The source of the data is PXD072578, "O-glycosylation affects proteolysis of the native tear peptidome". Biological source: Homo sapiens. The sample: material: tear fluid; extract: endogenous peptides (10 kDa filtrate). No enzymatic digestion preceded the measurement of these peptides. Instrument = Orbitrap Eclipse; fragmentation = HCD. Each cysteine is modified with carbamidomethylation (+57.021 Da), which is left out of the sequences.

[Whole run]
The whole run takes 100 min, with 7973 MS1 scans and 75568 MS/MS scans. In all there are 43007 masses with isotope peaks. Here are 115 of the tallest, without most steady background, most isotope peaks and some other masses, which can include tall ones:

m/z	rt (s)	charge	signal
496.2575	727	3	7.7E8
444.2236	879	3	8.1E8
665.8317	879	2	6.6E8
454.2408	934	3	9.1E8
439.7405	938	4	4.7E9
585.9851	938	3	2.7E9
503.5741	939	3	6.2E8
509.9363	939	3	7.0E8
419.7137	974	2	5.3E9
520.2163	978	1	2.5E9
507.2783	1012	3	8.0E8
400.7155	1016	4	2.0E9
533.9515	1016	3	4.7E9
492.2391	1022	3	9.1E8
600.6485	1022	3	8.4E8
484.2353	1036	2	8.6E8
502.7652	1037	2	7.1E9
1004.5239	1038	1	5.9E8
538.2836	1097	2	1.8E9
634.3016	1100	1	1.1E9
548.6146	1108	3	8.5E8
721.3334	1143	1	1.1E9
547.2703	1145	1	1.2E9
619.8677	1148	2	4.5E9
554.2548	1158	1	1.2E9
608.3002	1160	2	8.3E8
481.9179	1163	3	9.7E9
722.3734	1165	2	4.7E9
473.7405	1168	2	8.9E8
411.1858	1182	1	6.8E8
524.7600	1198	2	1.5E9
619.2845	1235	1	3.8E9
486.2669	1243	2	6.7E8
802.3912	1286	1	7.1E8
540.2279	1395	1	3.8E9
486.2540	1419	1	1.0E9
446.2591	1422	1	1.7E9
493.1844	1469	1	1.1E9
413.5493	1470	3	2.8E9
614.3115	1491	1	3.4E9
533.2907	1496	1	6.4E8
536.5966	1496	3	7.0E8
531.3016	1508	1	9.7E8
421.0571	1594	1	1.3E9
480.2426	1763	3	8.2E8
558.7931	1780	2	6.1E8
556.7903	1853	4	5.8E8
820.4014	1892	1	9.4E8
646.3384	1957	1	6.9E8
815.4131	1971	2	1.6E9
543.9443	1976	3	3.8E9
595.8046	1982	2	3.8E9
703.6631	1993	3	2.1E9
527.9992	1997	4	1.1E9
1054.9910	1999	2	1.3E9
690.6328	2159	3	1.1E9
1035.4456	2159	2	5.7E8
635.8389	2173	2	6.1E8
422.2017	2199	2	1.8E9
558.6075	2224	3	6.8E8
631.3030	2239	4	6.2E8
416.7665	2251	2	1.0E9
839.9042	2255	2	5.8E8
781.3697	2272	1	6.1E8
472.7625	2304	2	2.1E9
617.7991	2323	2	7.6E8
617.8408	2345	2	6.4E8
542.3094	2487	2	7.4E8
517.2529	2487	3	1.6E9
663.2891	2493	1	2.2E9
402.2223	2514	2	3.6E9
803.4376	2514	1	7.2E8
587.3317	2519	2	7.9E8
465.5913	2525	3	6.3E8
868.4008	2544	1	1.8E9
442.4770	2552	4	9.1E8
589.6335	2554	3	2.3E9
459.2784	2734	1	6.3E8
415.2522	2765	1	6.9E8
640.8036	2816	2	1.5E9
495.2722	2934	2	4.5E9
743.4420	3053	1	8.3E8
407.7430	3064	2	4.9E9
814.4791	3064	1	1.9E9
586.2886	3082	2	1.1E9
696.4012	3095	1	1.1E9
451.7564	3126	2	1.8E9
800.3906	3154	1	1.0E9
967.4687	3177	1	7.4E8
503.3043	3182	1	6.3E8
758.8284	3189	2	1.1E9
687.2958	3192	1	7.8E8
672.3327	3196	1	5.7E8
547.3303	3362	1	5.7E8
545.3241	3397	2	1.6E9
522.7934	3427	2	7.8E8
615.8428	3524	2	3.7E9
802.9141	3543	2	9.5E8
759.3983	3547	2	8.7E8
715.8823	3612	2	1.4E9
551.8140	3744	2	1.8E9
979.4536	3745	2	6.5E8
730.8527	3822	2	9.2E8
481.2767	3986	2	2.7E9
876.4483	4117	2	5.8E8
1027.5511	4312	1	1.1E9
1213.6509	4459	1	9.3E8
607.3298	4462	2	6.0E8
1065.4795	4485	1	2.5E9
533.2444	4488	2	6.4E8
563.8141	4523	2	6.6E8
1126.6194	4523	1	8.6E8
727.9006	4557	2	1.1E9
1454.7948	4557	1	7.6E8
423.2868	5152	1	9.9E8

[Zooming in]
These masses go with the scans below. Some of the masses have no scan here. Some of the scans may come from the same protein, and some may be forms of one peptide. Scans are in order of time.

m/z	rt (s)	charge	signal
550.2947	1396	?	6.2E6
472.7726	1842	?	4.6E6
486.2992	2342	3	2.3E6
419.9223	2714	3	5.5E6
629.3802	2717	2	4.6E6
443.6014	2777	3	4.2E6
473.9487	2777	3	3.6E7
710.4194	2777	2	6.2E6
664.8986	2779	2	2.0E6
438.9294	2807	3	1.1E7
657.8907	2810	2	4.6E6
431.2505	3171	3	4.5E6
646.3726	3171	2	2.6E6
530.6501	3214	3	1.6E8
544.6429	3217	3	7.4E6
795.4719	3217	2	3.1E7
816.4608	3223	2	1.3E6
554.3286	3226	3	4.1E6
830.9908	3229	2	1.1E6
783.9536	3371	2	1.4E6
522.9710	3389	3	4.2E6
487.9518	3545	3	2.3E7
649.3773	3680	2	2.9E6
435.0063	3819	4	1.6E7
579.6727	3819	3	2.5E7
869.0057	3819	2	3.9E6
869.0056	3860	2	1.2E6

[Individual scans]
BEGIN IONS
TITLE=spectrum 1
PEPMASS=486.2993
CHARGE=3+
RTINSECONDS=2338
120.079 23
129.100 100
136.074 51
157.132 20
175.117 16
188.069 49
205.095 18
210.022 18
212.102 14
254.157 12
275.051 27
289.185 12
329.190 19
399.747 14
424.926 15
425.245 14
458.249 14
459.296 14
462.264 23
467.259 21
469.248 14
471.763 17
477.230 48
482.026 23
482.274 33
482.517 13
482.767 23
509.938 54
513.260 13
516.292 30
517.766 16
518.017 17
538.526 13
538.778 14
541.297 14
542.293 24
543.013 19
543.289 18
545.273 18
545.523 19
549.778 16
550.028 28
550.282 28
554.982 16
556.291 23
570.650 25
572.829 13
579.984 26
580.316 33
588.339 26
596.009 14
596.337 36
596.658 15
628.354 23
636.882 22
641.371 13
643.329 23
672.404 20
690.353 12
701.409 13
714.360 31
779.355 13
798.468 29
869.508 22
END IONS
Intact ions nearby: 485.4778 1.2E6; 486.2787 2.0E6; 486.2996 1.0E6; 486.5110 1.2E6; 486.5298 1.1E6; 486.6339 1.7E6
Fragment ions:
y3 +AAK	289.185
y5 +AV	459.296
y6 +E	588.339
y7 +L	701.409
y8 +P	798.468
y8++	399.747
y9 +A	869.508
y11++ +FK	572.829
y12++ +K	636.882
y12+++	424.926
y13++ +A	672.404
y1-H2O	129.100
a2	157.132
imm. F	120.079
Matches:
* LAKFKAPLEAVAAK	0.99

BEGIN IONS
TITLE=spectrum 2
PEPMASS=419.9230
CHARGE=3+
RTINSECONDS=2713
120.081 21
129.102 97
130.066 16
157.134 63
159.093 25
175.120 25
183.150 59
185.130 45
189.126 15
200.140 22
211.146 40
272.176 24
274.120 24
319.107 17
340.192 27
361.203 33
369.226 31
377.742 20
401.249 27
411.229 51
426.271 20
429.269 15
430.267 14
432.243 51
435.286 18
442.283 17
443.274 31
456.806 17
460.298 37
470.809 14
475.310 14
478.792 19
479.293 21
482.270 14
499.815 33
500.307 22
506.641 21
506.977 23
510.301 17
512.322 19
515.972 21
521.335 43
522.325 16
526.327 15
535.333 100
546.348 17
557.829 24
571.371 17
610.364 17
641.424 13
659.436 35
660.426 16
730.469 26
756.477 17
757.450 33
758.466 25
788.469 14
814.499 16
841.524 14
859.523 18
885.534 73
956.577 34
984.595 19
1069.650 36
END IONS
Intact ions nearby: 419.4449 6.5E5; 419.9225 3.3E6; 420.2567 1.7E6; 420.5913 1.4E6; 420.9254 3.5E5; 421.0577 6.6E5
Fragment ions:
y2 +VA	189.126
b2 +LA	185.130
b4 +KF	460.298
b6 +KA	659.436
b7 +P	756.477
b8++ +L	435.286
b9++ +E	499.815
b10 +A	1069.650
b10++	535.333
b4-H2O	442.283
b4-NH3	443.274
b5-NH3	571.371
b6-H2O	641.424
b8-H2O++	426.271
b10-H2O++	526.327
a2	157.134
int(PLE)	340.192
int(APLE)	411.229
int(AKFK)	475.310
int(PLEAV)	510.301
imm. F	120.081
Matches:
* LAKFKAPLEAVA	0.99

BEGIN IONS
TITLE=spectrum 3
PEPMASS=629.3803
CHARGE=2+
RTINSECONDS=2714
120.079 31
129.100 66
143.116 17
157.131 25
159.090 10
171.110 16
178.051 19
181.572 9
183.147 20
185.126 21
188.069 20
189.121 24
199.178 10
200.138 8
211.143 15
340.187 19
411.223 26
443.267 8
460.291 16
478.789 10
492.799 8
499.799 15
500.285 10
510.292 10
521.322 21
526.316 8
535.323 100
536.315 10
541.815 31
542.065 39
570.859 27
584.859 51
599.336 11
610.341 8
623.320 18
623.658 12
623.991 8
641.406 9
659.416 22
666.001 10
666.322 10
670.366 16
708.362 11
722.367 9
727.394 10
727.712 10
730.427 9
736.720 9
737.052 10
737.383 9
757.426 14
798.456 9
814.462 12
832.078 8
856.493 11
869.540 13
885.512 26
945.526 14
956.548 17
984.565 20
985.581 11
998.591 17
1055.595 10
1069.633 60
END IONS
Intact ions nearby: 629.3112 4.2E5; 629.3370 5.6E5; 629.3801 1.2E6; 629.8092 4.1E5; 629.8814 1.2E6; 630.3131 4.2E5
The same neutral mass as scan 2, in a different charge state and at about the same time. The peaks in common include scan 2's b2, b4, b10, b10++ and y2.
Fragment ions:
y2 +VA	189.121
y6	599.336
y7 +A	670.366
y8 +K	798.456
y9 +F	945.526
b2 +LA	185.126
b4 +KF	460.291
b6 +KA	659.416
b8 +PL	869.540
b9 +E	998.591
b9++	499.799
b10 +A	1069.633
b10++	535.323
b11++ +V	584.859
y2-H2O	171.110
y10-H2O	1055.595
b4-NH3	443.267
b6-H2O	641.406
b10-H2O++	526.316
a2	157.131
imm. F	120.079
Matches:
* LAKFKAPLEAVA	0.99

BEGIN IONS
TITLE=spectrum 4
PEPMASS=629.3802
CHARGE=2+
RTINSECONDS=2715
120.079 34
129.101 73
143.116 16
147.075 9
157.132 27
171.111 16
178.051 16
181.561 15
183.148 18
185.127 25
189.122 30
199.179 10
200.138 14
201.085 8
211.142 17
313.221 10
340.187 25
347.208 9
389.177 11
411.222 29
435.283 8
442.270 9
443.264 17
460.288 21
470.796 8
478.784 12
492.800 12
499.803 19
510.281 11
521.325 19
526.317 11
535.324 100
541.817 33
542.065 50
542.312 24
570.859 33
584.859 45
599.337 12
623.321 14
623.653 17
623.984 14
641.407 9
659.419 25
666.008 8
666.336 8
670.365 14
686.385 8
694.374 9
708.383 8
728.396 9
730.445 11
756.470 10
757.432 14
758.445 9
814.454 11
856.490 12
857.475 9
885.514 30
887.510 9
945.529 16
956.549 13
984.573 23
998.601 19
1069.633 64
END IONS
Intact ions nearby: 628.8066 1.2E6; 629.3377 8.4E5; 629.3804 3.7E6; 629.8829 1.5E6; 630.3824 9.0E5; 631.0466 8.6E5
The same precursor as scan 3 and at about the same time. The peaks in common include scan 3's b9++, b10, b10++, b11++, y2, y6, y7 and y9.
Fragment ions:
y2 +VA	189.122
y6	599.337
y7 +A	670.365
y9 +FK	945.529
b2 +LA	185.127
b3 +K	313.221
b4 +F	460.288
b6 +KA	659.419
b7 +P	756.470
b8++ +L	435.283
b9 +E	998.601
b9++	499.803
b10 +A	1069.633
b10++	535.324
b11++ +V	584.859
y2-H2O	171.111
b4-H2O	442.270
b4-NH3	443.264
b6-H2O	641.407
b10-H2O++	526.317
a2	157.132
int(PL-CO)	183.148
int(AK)	200.138
int(EA)	201.085
int(PL)	211.142
int(AKF)	347.208
int(APLE)	411.222
imm. F	120.079
Matches:
* LAKFKAPLEAVA	0.99

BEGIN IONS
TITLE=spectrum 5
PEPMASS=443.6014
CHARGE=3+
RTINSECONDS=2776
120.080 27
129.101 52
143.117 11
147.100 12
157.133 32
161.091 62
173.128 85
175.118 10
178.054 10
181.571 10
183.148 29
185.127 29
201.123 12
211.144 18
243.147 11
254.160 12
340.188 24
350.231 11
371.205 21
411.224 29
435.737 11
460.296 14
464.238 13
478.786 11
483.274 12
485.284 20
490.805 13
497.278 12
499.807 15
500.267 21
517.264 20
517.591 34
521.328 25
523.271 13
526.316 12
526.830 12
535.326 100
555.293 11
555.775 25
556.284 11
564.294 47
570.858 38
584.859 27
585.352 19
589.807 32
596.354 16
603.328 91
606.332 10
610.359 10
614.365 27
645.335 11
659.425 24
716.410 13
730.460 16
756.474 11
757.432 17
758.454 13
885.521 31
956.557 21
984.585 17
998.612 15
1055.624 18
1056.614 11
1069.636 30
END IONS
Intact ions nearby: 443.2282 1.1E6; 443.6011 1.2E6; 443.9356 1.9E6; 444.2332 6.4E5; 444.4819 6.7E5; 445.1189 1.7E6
Against scan 2, the neutral mass is about 71.04 Da heavier. Shared peaks include that scan's b2, b4, b6, b7, b9++, b10 and b10++.
Fragment ions:
y2 +AA	161.091
b2 +LA	185.127
b4 +KF	460.296
b6 +KA	659.425
b7 +P	756.474
b9 +LE	998.612
b9++	499.807
b10 +A	1069.636
b10++	535.326
b11++ +V	584.859
b9-H2O++	490.805
b10-H2O++	526.316
a2	157.133
int(PLE)	340.188
int(APLE)	411.224
imm. F	120.080
Matches:
* LAKFKAPLEAVAA	0.99

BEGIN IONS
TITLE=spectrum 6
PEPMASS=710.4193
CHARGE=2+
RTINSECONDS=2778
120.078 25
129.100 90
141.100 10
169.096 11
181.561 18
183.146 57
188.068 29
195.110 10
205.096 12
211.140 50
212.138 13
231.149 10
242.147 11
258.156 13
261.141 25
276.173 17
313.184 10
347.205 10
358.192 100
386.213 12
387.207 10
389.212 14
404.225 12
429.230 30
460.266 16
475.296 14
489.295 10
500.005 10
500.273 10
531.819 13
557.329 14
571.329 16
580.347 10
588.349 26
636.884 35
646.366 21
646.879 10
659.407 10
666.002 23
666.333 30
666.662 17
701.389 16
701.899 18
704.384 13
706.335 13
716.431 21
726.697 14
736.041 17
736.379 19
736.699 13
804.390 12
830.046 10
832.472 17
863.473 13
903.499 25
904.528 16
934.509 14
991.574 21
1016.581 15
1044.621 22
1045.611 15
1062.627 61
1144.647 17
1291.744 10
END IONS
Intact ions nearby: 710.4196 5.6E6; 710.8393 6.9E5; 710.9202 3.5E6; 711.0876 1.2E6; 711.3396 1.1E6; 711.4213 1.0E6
Fragment ions:
y2 +LE	261.141
y3 +P	358.192
y4 +A	429.230
y5 +K	557.329
y6 +F	704.384
y7 +K	832.472
y10 +QLA	1144.647
y11 +F	1291.744
y11++	646.366
b2 +KF	276.173
b3 +Q	404.225
b5 +LA	588.349
b6 +K	716.431
b9 +FKA	1062.627
b9++	531.819
b10++ +P	580.347
b11++ +L	636.884
b2-H2O	258.156
b3-H2O	386.213
b3-NH3	387.207
b4-NH3	500.273
b5-NH3	571.329
b9-H2O	1044.621
b9-NH3	1045.611
parent-NH3++	701.899
int(QLA)	313.184
int(AKF)	347.205
int(FQL)	389.212
int(AKFK)	475.296
imm. F	120.078
Matches:
* KFQLAKFKAPLE	0.99

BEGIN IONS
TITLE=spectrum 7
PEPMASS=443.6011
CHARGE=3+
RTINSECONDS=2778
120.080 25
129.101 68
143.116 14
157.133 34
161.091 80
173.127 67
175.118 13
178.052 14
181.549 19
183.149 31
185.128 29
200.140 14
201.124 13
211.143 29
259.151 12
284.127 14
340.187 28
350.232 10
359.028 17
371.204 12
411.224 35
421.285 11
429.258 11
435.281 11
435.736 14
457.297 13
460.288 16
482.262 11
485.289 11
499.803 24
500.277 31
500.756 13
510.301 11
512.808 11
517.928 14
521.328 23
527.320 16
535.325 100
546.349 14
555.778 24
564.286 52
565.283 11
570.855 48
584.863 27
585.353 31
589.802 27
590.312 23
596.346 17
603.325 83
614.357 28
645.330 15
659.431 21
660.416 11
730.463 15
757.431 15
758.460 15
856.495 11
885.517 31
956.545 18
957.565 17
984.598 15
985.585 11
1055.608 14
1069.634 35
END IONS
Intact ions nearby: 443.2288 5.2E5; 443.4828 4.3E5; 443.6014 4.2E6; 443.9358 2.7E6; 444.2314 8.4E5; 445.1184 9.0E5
The same precursor as scan 5 and at about the same time. Recurring here: scan 5's b2, b4, b6, b9++, b10, b10++, b11++ and y2.
Fragment ions:
y2 +AA	161.091
b2 +LA	185.128
b4 +KF	460.288
b6 +KA	659.431
b8++ +PL	435.281
b9++ +E	499.803
b10 +A	1069.634
b10++	535.325
b11++ +V	584.863
y10-NH3++	500.277
a2	157.133
int(PLE)	340.187
int(APLE)	411.224
imm. F	120.080
Matches:
* LAKFKAPLEAVAA	0.99

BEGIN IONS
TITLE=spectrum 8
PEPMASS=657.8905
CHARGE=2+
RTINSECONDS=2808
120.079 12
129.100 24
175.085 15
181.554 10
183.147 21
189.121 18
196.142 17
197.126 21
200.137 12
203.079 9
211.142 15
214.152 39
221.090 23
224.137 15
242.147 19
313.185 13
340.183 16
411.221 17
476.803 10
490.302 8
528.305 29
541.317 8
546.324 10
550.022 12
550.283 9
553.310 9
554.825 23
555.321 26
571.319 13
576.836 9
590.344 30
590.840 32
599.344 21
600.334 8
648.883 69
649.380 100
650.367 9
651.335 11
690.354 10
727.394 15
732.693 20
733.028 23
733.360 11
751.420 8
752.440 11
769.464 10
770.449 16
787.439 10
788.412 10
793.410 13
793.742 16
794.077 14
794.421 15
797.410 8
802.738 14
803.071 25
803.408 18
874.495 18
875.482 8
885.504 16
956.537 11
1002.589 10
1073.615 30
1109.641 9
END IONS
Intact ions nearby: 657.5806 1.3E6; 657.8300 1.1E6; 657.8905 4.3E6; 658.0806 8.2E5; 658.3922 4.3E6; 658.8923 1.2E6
Fragment ions:
y2 +AV	189.121
y5 +PLE	528.305
y6 +A	599.344
y8 +FK	874.495
y9 +K	1002.589
y10 +A	1073.615
b2 +QL	242.147
b3 +A	313.185
b2-H2O	224.137
b5-NH3	571.319
b7-H2O	769.464
b7-NH3	770.449
b9-H2O++	490.302
b10-NH3	1109.641
b10-H2O++	554.825
b10-NH3++	555.321
b11-H2O++	590.344
b11-NH3++	590.840
a2	214.152
parent-H2O++	648.883
parent-NH3++	649.380
int(PL-CO)	183.147
int(AK)	200.137
int(PL)	211.142
int(PLE)	340.183
int(APLE)	411.221
imm. F	120.079
Matches:
* QLAKFKAPLEAV	0.99

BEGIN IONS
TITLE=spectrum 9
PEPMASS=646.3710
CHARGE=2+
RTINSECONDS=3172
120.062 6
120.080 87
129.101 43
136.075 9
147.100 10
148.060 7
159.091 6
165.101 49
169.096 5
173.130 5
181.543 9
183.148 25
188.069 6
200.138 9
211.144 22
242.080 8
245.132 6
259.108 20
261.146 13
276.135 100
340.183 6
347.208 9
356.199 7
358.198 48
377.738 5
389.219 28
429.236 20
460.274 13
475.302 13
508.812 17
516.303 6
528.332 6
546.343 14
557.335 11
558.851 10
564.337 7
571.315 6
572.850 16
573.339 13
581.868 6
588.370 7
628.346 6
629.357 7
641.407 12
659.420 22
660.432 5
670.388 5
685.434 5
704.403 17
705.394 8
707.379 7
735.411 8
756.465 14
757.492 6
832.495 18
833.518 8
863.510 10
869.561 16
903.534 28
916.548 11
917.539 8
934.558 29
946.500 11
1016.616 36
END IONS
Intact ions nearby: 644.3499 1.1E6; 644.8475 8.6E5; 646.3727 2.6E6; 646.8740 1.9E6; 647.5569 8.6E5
Relative to scan 6, the neutral mass is about 128.10 Da lighter. Shared peaks include scan 6's y2, y3, y4 and y5. Shifted by that mass, divided by the ion's charge: scan 6's b3 to 276.135 (b2 here), b10++ to 516.303 (b9++ here), b11++ to 572.850 (b10++ here).
Fragment ions:
y1 +E	148.060
y2 +L	261.146
y3 +P	358.198
y4 +A	429.236
y5 +K	557.335
y6 +F	704.403
y7 +K	832.495
y8 +A	903.534
y9 +L	1016.616
y9++	508.812
b2 +FQ	276.135
b3 +L	389.219
b7	863.510
b8 +A	934.558
b9++ +P	516.303
b10++ +L	572.850
y3-H2O	340.183
b2-NH3	259.108
b8-H2O	916.548
b10-NH3++	564.337
int(AP)	169.096
int(PL-CO)	183.148
int(AK)	200.138
int(PL)	211.144
int(AKF)	347.208
int(AKFK)	475.302
imm. F	120.080
Matches:
* FQLAKFKAPLE	0.99

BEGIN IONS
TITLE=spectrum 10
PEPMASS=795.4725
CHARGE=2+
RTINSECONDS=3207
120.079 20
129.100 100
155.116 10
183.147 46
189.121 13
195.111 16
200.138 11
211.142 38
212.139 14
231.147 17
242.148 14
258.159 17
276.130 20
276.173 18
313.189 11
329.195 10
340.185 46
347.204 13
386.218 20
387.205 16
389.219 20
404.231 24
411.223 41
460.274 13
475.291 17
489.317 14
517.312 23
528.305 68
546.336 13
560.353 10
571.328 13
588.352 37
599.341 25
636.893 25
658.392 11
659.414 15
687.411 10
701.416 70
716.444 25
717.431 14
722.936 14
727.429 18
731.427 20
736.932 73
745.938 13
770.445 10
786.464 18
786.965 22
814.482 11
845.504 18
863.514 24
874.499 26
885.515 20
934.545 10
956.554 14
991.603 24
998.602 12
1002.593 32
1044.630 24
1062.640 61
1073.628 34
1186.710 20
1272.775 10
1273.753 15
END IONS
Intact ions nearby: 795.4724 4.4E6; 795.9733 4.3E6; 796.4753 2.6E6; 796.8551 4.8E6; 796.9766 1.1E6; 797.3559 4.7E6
Relative to scan 6, the neutral mass is about 170.11 Da heavier. Shared peaks include that scan's b2, b3, b5, b6, b9 and b11++. Shifted by that mass: that scan's y3 to 528.305 (y5 here), y4 to 599.341 (y6 here), y5 to 727.429 (y7 here), y6 to 874.499 (y8 here), y7 to 1002.593 (y9 here).
Fragment ions:
y2 +AV	189.121
y5 +PLE	528.305
y6 +A	599.341
y7 +K	727.429
y8 +F	874.499
y9 +K	1002.593
y10 +A	1073.628
y11 +L	1186.710
y13++ +FQ	731.427
b2 +KF	276.173
b3 +Q	404.231
b4 +L	517.312
b5 +A	588.352
b6 +K	716.444
b7 +F	863.514
b8 +K	991.603
b9 +A	1062.640
b11 +PL	1272.775
b11++	636.893
b12++ +E	701.416
b13++ +A	736.932
b2-H2O	258.159
b3-H2O	386.218
b3-NH3	387.205
b5-NH3	571.328
b7-H2O	845.504
b9-H2O	1044.630
a4	489.317
a5	560.353
parent-H2O++	786.464
parent-NH3++	786.965
int(PL-CO)	183.147
int(AK)	200.138
int(PL)	211.142
int(QL)	242.148
int(QLA)	313.189
int(PLE)	340.185
int(AKF)	347.204
int(FQL)	389.219
int(APLE)	411.223
imm. F	120.079
Matches:
* KFQLAKFKAPLEAV	0.99

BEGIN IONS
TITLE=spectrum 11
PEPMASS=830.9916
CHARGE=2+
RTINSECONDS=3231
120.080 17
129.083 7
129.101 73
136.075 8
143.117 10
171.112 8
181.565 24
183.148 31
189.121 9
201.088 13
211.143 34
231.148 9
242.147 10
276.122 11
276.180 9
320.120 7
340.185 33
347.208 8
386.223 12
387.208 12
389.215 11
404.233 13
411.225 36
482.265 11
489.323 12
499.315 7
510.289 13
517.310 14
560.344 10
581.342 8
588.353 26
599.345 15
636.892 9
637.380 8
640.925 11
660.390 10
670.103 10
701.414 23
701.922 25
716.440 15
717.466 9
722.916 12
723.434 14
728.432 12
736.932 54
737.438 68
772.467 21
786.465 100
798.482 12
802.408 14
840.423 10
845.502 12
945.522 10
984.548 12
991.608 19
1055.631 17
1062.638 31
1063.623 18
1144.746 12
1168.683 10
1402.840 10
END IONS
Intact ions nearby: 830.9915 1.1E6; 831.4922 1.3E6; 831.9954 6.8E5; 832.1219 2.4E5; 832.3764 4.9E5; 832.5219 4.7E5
Compared with scan 10, this peptide measures about 71.04 Da heavier. Recurring here: scan 10's b4, b5, b6, b8, b9, b11++, b12++ and b13++. Moved by the same mass: scan 10's y5 to 599.345 (y6 here), y7 to 798.482 (y8 here), y8 to 945.522 (y9 here).
Fragment ions:
y2 +VA	189.121
y6	599.345
y8 +KA	798.482
y9 +F	945.522
b3 +KFQ	404.233
b4 +L	517.310
b5 +A	588.353
b6 +K	716.440
b8 +FK	991.608
b9 +A	1062.638
b11++ +PL	636.892
b12++ +E	701.414
b13++ +A	736.932
b14++ +V	786.465
y2-H2O	171.112
y3-H2O	242.147
y10-H2O	1055.631
b3-H2O	386.223
b3-NH3	387.208
b7-H2O	845.502
b13-NH3++	728.432
int(PLE)	340.185
int(AKF)	347.208
int(FQL)	389.215
int(APLE)	411.225
int(PLEAV)	510.289
imm. F	120.080
b12++ 13C	701.922
b13++ 13C	737.438
Matches:
* KFQLAKFKAPLEAVA	0.99

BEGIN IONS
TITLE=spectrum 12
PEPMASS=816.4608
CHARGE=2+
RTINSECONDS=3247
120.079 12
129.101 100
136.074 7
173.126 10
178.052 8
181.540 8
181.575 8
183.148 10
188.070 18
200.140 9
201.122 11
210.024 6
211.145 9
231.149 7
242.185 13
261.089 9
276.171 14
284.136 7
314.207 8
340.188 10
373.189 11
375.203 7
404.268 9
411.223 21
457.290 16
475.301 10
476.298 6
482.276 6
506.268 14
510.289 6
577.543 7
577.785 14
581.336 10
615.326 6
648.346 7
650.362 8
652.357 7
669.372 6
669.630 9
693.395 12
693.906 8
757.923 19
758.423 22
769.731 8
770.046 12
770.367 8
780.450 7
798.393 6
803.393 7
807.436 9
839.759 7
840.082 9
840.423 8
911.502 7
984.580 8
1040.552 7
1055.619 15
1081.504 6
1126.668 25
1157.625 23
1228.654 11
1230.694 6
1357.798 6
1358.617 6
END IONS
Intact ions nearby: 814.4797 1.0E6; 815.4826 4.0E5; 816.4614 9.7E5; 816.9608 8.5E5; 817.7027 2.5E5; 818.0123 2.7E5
Fragment ions:
y4	506.268
y6 +AA	648.346
y11	1157.625
y12 +A	1228.654
b2 +KF	276.171
b3 +K	404.268
b4 +A	475.301
b9	984.580
b10 +A	1055.619
b11 +A	1126.668
b13++ +KM	693.395
b14++ +E	757.923
b4-H2O	457.290
int(PLE)	340.188
int(APLE)	411.223
int(PLEAV)	510.289
imm. F	120.079
b14++ 13C	758.423
Matches:
* KFKAPLEAVAAKMEV	0.99

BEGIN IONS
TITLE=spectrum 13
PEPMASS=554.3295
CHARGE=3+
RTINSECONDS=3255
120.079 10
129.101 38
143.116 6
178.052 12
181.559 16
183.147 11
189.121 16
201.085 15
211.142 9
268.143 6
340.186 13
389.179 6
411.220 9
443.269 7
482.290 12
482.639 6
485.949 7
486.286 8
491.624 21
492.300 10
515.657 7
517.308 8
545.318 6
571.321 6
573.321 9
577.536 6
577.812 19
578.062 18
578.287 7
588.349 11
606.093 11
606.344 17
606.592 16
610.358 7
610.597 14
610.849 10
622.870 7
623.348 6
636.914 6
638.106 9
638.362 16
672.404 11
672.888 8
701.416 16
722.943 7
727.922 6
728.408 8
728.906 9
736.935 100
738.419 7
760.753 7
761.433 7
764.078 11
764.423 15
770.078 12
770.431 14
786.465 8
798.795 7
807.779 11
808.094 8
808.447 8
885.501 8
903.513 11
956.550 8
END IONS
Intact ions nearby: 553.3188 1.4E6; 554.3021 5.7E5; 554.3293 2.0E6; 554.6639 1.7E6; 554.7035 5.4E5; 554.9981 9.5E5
The same neutral mass as scan 11, in a different charge state and at about the same time. Recurring here: that scan's b4, b5, b12++, b13++, b14++ and y2.
Fragment ions:
y2 +VA	189.121
b4	517.308
b5 +A	588.349
b12++	701.416
b13++ +A	736.935
b14++ +V	786.465
b5-NH3	571.321
b13-H2O++	727.922
b13-NH3++	728.408
int(PLE)	340.186
int(APLE)	411.220
imm. F	120.079
b13-NH3++ 13C	728.906
Matches:
* KFQLAKFKAPLEAVA	0.90

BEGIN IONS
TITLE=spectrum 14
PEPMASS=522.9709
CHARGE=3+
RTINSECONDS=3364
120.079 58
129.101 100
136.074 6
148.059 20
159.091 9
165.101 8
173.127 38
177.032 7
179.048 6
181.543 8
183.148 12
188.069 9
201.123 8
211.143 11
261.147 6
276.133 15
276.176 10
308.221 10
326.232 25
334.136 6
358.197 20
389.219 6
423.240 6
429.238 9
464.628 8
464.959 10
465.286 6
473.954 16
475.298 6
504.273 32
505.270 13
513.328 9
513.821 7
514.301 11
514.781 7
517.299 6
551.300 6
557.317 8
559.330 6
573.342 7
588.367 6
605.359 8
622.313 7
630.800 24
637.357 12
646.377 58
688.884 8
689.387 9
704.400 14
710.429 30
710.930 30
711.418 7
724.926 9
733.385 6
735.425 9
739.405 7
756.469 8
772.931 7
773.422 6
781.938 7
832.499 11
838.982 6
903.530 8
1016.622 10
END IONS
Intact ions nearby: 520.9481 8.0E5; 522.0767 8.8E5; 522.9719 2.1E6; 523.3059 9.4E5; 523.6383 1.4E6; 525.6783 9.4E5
Relative to scan 6, this peptide measures about 147.07 Da heavier. Shared peaks include that scan's y2, y3, y4, y6 and y11++. Shifted by that mass, divided by the ion's charge: scan 6's b2 to 423.240 (b3 here), b3 to 551.300 (b4 here), b5 to 735.425 (b6 here), b9++ to 605.359 (b10++ here), b11++ to 710.429 (b12++ here).
Fragment ions:
y1 +E	148.059
y2 +L	261.147
y3 +P	358.197
y4 +A	429.238
y6 +FK	704.400
y7 +K	832.499
y8 +A	903.530
y9 +L	1016.622
y11++ +FQ	646.377
y12+++ +K	473.954
b2 +FK	276.176
b3 +F	423.240
b4 +Q	551.300
b6 +LA	735.425
b10++	605.359
b12++ +PL	710.429
y11-H2O++	637.357
parent-NH3+++	517.299
int(FQL)	389.219
imm. F	120.079
b12++ 13C	710.930
Matches:
* FKFQLAKFKAPLE	0.99

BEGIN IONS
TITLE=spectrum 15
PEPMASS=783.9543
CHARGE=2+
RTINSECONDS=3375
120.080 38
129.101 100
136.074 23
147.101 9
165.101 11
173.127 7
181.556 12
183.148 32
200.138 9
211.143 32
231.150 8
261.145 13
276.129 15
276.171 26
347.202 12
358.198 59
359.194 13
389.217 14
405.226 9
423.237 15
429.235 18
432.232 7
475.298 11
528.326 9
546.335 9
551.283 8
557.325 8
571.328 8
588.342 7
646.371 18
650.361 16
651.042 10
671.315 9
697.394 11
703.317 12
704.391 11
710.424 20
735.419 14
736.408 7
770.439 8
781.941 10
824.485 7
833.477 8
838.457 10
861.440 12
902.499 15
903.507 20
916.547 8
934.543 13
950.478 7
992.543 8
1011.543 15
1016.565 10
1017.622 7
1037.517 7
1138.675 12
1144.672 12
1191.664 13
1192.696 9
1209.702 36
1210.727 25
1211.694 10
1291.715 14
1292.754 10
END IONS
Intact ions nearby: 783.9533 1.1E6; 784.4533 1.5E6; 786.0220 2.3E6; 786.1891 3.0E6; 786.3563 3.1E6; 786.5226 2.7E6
The same neutral mass as scan 14, in a different charge state and at about the same time. Recurring here: scan 14's b3, b6, b12++, y2, y3, y4, y6 and y11++.
Fragment ions:
y2 +LE	261.145
y3 +P	358.198
y4 +A	429.235
y5 +K	557.325
y6 +F	704.391
y10	1144.672
y11 +F	1291.715
y11++	646.371
b2 +FK	276.171
b3 +F	423.237
b6 +QLA	735.419
b9 +KFK	1138.675
b10 +A	1209.702
b12++ +PL	710.424
b3-H2O	405.226
b10-NH3	1192.696
int(FQL)	389.217
int(AKFK)	475.298
imm. F	120.080
Matches:
* FKFQLAKFKAPLE	0.98

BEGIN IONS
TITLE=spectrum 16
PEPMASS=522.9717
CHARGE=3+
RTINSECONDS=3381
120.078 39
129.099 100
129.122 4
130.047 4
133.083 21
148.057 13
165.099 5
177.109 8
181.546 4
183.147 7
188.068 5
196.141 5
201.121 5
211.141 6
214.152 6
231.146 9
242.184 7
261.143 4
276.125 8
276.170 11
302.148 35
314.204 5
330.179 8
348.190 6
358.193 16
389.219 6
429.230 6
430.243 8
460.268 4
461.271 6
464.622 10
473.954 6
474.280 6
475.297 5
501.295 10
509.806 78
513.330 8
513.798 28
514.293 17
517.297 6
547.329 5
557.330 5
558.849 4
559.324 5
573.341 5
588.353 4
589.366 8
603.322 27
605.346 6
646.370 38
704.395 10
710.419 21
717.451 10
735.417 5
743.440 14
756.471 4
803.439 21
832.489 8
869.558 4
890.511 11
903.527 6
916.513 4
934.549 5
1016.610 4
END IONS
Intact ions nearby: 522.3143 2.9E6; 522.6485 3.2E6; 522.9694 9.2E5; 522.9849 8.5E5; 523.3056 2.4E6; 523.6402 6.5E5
Same neutral mass as scan 15, in a different charge state and at about the same time. The peaks in common include that scan's b6, b12++, y2, y3, y4, y5, y6 and y11++.
Fragment ions:
y2 +LE	261.143
y3 +P	358.193
y4 +A	429.230
y5 +K	557.330
y6 +F	704.395
y7 +K	832.489
y8 +A	903.527
y9 +L	1016.610
y11++ +FQ	646.370
b2 +FK	276.170
b6	735.417
b12++	710.419
y1-H2O	130.047
parent-NH3+++	517.297
int(FQL)	389.219
int(AKFK)	475.297
imm. F	120.078
Matches:
* FKFQLAKFKAPLE	0.99

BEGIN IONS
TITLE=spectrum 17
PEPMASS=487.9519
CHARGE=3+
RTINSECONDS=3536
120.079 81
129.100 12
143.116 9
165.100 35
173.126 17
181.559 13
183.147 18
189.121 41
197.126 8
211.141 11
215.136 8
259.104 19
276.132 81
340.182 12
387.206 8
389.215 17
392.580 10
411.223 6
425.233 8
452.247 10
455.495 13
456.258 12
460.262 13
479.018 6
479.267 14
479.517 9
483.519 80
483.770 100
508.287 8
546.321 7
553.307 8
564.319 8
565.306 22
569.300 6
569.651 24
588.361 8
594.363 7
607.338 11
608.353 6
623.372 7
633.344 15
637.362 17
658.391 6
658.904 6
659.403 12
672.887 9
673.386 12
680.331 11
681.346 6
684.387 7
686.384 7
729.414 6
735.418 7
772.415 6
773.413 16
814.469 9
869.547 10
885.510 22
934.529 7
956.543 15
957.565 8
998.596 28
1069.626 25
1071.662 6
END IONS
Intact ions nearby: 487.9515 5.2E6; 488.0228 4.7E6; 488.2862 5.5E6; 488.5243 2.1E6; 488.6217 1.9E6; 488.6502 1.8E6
Compared with scan 10, the neutral mass is about 128.10 Da lighter. Shared peaks include scan 10's y2. Shifted by that mass: scan 10's b3 to 276.132 (b2 here), b4 to 389.215 (b3 here), b5 to 460.262 (b4 here), b6 to 588.361 (b5 here), b7 to 735.418 (b6 here).
Fragment ions:
y2 +AV	189.121
b2 +FQ	276.132
b3 +L	389.215
b4 +A	460.262
b5 +K	588.361
b6 +F	735.418
b11++	637.362
b12++ +A	672.887
b2-NH3	259.104
int(PLE)	340.182
int(APLE)	411.223
imm. F	120.079
b12++ 13C	673.386
Matches:
* FQLAKFKAPLEAV	0.99

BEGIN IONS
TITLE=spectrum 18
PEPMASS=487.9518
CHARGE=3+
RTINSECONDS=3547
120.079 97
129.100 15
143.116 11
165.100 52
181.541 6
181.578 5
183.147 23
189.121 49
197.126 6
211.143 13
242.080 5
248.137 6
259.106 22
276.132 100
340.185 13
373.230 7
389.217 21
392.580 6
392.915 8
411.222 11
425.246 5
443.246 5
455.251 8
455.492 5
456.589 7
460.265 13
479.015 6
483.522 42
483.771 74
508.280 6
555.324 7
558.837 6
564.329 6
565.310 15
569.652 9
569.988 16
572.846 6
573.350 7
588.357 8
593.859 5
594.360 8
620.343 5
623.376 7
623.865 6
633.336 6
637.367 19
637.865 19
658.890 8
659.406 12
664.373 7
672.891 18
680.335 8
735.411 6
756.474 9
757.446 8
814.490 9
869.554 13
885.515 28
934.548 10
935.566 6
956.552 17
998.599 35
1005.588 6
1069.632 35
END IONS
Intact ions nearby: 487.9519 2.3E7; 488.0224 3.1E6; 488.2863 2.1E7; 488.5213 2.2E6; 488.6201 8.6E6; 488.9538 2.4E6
Same precursor as scan 17 and at about the same time. Recurring here: scan 17's b2, b3, b5, b6, b11++, b12++ and y2.
Fragment ions:
y2 +AV	189.121
y11++	593.859
b2 +FQ	276.132
b3 +L	389.217
b5 +AK	588.357
b6 +F	735.411
b8 +KA	934.548
b10++ +PL	572.846
b11++ +E	637.367
b12++ +A	672.891
b2-NH3	259.106
b10-NH3++	564.329
b12-NH3++	664.373
a2	248.137
int(PLE)	340.185
int(APLE)	411.222
imm. F	120.079
b10++ 13C	573.350
b11++ 13C	637.865
Matches:
* FQLAKFKAPLEAV	0.99

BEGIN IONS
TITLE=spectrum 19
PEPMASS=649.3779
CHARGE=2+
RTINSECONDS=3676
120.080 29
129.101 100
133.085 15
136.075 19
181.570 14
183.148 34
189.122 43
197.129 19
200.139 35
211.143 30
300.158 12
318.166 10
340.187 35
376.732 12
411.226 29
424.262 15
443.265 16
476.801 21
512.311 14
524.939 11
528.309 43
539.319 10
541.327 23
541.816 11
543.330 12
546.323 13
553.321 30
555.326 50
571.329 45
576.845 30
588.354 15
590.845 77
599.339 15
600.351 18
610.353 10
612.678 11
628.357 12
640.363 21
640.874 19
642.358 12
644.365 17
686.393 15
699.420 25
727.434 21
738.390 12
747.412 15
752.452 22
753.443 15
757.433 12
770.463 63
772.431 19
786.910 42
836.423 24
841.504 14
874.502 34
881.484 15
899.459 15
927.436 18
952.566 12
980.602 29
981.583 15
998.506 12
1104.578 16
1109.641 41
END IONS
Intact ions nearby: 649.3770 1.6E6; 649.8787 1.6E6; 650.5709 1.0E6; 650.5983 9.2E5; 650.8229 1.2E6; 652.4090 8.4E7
Compared with scan 8, this peptide measures about 17.03 Da lighter. Shared peaks include that scan's y2, y5, y6 and y8.
Fragment ions:
y2 +AV	189.122
y3 +E	318.166
y5 +PL	528.309
y6 +A	599.339
y7 +K	727.434
y8 +F	874.502
b4	424.262
b5 +F	571.329
b6 +K	699.420
b7 +A	770.463
b9 +PL	980.602
b10 +E	1109.641
b10++	555.326
b11++ +A	590.845
y3-H2O	300.158
b5-H2O	553.321
b7-H2O	752.452
b7-NH3	753.443
b7-H2O++	376.732
b10-H2O++	546.323
a2	197.129
a5	543.330
parent-H2O++	640.363
parent-NH3++	640.874
int(PLE)	340.187
int(APLE)	411.226
imm. F	120.080
Matches:
* [-17.0265]-QLAKFKAPLEAV	0.99

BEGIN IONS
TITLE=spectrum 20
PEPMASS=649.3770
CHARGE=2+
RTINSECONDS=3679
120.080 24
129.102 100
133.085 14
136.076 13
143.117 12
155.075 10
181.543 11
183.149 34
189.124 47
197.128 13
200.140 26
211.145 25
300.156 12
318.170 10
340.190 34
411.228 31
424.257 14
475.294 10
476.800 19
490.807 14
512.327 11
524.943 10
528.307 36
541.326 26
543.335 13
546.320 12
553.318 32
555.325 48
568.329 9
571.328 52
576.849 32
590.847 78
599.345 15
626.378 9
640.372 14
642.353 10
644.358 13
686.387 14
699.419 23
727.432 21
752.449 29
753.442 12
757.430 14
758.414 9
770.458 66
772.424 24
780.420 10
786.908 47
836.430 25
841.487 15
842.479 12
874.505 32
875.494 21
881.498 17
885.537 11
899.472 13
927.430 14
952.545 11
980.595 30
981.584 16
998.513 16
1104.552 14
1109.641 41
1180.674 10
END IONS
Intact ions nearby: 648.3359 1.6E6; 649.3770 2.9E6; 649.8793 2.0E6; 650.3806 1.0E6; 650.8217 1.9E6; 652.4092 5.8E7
The same precursor as scan 19 and at about the same time. The peaks in common include that scan's b10++, b11++, y2, y3, y5, y6, y7 and y8.
Fragment ions:
y2 +AV	189.124
y3 +E	318.170
y5 +PL	528.307
y6 +A	599.345
y7 +K	727.432
y8 +F	874.505
b4	424.257
b5 +F	571.328
b6 +K	699.419
b7 +A	770.458
b9 +PL	980.595
b9++	490.807
b10 +E	1109.641
b10++	555.325
b11 +A	1180.674
b11++	590.847
y3-H2O	300.156
b5-H2O	553.318
b7-H2O	752.449
b7-NH3	753.442
b10-H2O++	546.320
a2	197.128
a5	543.335
parent-H2O++	640.372
int(PL-CO)	183.149
int(AK)	200.140
int(PL)	211.145
int(PLE)	340.190
int(APLE)	411.228
imm. F	120.080
Matches:
* [-17.0265]-QLAKFKAPLEAV	0.99

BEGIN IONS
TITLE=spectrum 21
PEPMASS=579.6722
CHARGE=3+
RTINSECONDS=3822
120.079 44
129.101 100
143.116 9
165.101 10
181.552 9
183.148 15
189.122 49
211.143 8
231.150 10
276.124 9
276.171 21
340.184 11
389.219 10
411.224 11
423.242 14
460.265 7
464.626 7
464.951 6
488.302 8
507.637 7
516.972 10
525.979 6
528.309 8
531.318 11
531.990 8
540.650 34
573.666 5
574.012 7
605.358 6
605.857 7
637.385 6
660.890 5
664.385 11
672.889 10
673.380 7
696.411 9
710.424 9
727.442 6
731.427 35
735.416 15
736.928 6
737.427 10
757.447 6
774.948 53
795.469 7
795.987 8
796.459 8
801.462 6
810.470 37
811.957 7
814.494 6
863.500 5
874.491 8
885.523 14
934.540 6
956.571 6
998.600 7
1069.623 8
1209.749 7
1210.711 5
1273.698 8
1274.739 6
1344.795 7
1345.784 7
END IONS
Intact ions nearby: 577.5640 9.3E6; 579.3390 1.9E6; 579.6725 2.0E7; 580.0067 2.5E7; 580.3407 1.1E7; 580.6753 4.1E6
Relative to scan 10, this peptide measures about 147.06 Da heavier. The peaks in common include that scan's y2, y5, y7, y8 and y13++. Shifted by that mass, divided by the ion's charge: that scan's b2 to 423.242 (b3 here), b4 to 664.385 (b5 here), b5 to 735.416 (b6 here), b6 to 863.500 (b7 here), b11++ to 710.424 (b12++ here).
Fragment ions:
y2 +AV	189.122
y5 +PLE	528.309
y7 +KA	727.442
y8 +F	874.491
y13++	731.427
y14++ +K	795.469
b2 +FK	276.171
b3 +F	423.242
b5 +QL	664.385
b6 +A	735.416
b7 +K	863.500
b10++ +FKA	605.358
b12++ +PL	710.424
b13++ +E	774.948
b14++ +A	810.470
b14-H2O++	801.462
parent-H2O+++	573.666
int(PL-CO)	183.148
int(PL)	211.143
int(PLE)	340.184
int(FQL)	389.219
int(APLE)	411.224
imm. F	120.079
b10++ 13C	605.857
Matches:
* FKFQLAKFKAPLEAV	0.99

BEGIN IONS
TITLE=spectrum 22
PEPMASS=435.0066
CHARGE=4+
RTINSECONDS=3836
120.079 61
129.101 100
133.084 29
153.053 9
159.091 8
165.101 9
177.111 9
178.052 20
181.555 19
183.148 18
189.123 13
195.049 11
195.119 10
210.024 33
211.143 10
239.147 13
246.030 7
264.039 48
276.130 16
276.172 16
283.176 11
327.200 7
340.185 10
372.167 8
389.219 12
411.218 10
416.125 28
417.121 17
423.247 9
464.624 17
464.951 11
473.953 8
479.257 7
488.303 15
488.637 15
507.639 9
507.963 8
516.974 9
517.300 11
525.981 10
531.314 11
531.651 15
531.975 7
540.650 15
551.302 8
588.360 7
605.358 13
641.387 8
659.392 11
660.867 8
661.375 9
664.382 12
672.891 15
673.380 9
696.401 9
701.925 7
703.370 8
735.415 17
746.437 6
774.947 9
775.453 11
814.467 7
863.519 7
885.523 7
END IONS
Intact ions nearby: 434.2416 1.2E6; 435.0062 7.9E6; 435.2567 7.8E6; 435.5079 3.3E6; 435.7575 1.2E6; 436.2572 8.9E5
The same neutral mass as scan 21, at another charge and at about the same time. The peaks in common include scan 21's b2, b3, b5, b6, b7, b10++, b13++ and y2.
Fragment ions:
y2 +AV	189.123
b2 +FK	276.172
b3 +F	423.247
b4 +Q	551.302
b5 +L	664.382
b6 +A	735.415
b7 +K	863.519
b10++ +FKA	605.358
b12+++ +PL	473.953
b13++ +E	774.947
b13+++	516.974
b14+++ +A	540.650
b12-NH3++	701.925
int(PLE)	340.185
int(FQL)	389.219
imm. F	120.079
b13++ 13C	775.453
Matches:
* FKFQLAKFKAPLEAV	0.99

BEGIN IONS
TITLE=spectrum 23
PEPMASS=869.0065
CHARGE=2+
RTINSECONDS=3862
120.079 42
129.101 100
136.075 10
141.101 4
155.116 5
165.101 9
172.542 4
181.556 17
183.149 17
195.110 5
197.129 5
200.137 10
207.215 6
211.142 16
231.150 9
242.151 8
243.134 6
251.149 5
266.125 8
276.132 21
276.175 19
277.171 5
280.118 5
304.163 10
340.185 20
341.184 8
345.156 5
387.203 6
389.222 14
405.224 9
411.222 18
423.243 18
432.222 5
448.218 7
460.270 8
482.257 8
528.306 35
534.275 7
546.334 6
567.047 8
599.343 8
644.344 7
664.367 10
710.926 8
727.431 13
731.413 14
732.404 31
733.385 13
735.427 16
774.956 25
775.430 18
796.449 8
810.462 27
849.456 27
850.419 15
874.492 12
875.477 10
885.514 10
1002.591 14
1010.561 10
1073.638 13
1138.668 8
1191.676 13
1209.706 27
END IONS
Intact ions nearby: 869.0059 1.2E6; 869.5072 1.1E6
The same neutral mass as scan 22, at another charge and at about the same time. Shared peaks include that scan's b2, b3, b6 and b13++.
Fragment ions:
y5	528.306
y6 +A	599.343
y7 +K	727.431
y8 +F	874.492
y9 +K	1002.591
y10 +A	1073.638
y13++ +FQL	731.413
b2 +FK	276.175
b3 +F	423.243
b6 +QLA	735.427
b9 +KFK	1138.668
b10 +A	1209.706
b13++ +PLE	774.956
b14++ +A	810.462
b3-H2O	405.224
b4-NH3	534.275
int(PLE)	340.185
int(APLE)	411.222
imm. F	120.079
Matches:
* FKFQLAKFKAPLEAV	0.99

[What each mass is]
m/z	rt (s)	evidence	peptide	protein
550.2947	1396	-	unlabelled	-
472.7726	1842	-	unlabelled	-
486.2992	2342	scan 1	LAKFKAPLEAVAAK	SCGB1D1
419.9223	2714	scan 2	LAKFKAPLEAVA	SCGB1D1
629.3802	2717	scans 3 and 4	LAKFKAPLEAVA	SCGB1D1
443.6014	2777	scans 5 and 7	LAKFKAPLEAVAA	SCGB1D1
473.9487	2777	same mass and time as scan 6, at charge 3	KFQLAKFKAPLE	SCGB1D1
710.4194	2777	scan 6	KFQLAKFKAPLE	SCGB1D1
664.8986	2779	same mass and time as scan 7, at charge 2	LAKFKAPLEAVAA	SCGB1D1
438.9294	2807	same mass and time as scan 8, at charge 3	QLAKFKAPLEAV	SCGB1D1
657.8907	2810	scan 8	QLAKFKAPLEAV	SCGB1D1
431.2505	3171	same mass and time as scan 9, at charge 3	FQLAKFKAPLE	SCGB1D1
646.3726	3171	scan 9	FQLAKFKAPLE	SCGB1D1
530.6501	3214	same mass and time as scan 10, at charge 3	KFQLAKFKAPLEAV	SCGB1D1
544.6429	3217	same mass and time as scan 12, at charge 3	KFKAPLEAVAAKMEV	SCGB1D1
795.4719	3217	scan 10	KFQLAKFKAPLEAV	SCGB1D1
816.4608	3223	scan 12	KFKAPLEAVAAKMEV	SCGB1D1
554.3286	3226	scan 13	KFQLAKFKAPLEAVA	SCGB1D1
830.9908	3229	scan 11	KFQLAKFKAPLEAVA	SCGB1D1
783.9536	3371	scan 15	FKFQLAKFKAPLE	SCGB1D1
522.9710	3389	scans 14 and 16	FKFQLAKFKAPLE	SCGB1D1
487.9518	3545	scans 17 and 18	FQLAKFKAPLEAV	SCGB1D1
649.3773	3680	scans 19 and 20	[-17.0265]-QLAKFKAPLEAV	SCGB1D1
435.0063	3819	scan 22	FKFQLAKFKAPLEAV	SCGB1D1
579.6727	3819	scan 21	FKFQLAKFKAPLEAV	SCGB1D1
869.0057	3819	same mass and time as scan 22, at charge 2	FKFQLAKFKAPLEAV	SCGB1D1
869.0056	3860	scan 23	FKFQLAKFKAPLEAV	SCGB1D1

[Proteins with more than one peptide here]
- Scans 1, 2, 3, 4, 5, 6, 7, 8, 9, 10, 11, 12, 13, 14, 15, 16, 17, 18, 19, 20, 21, 22 and 23: 12 peptides of Secretoglobin family 1D member 1 (SCGB1D1, O95968). These scans cover residues 42-62 of its 90 residues.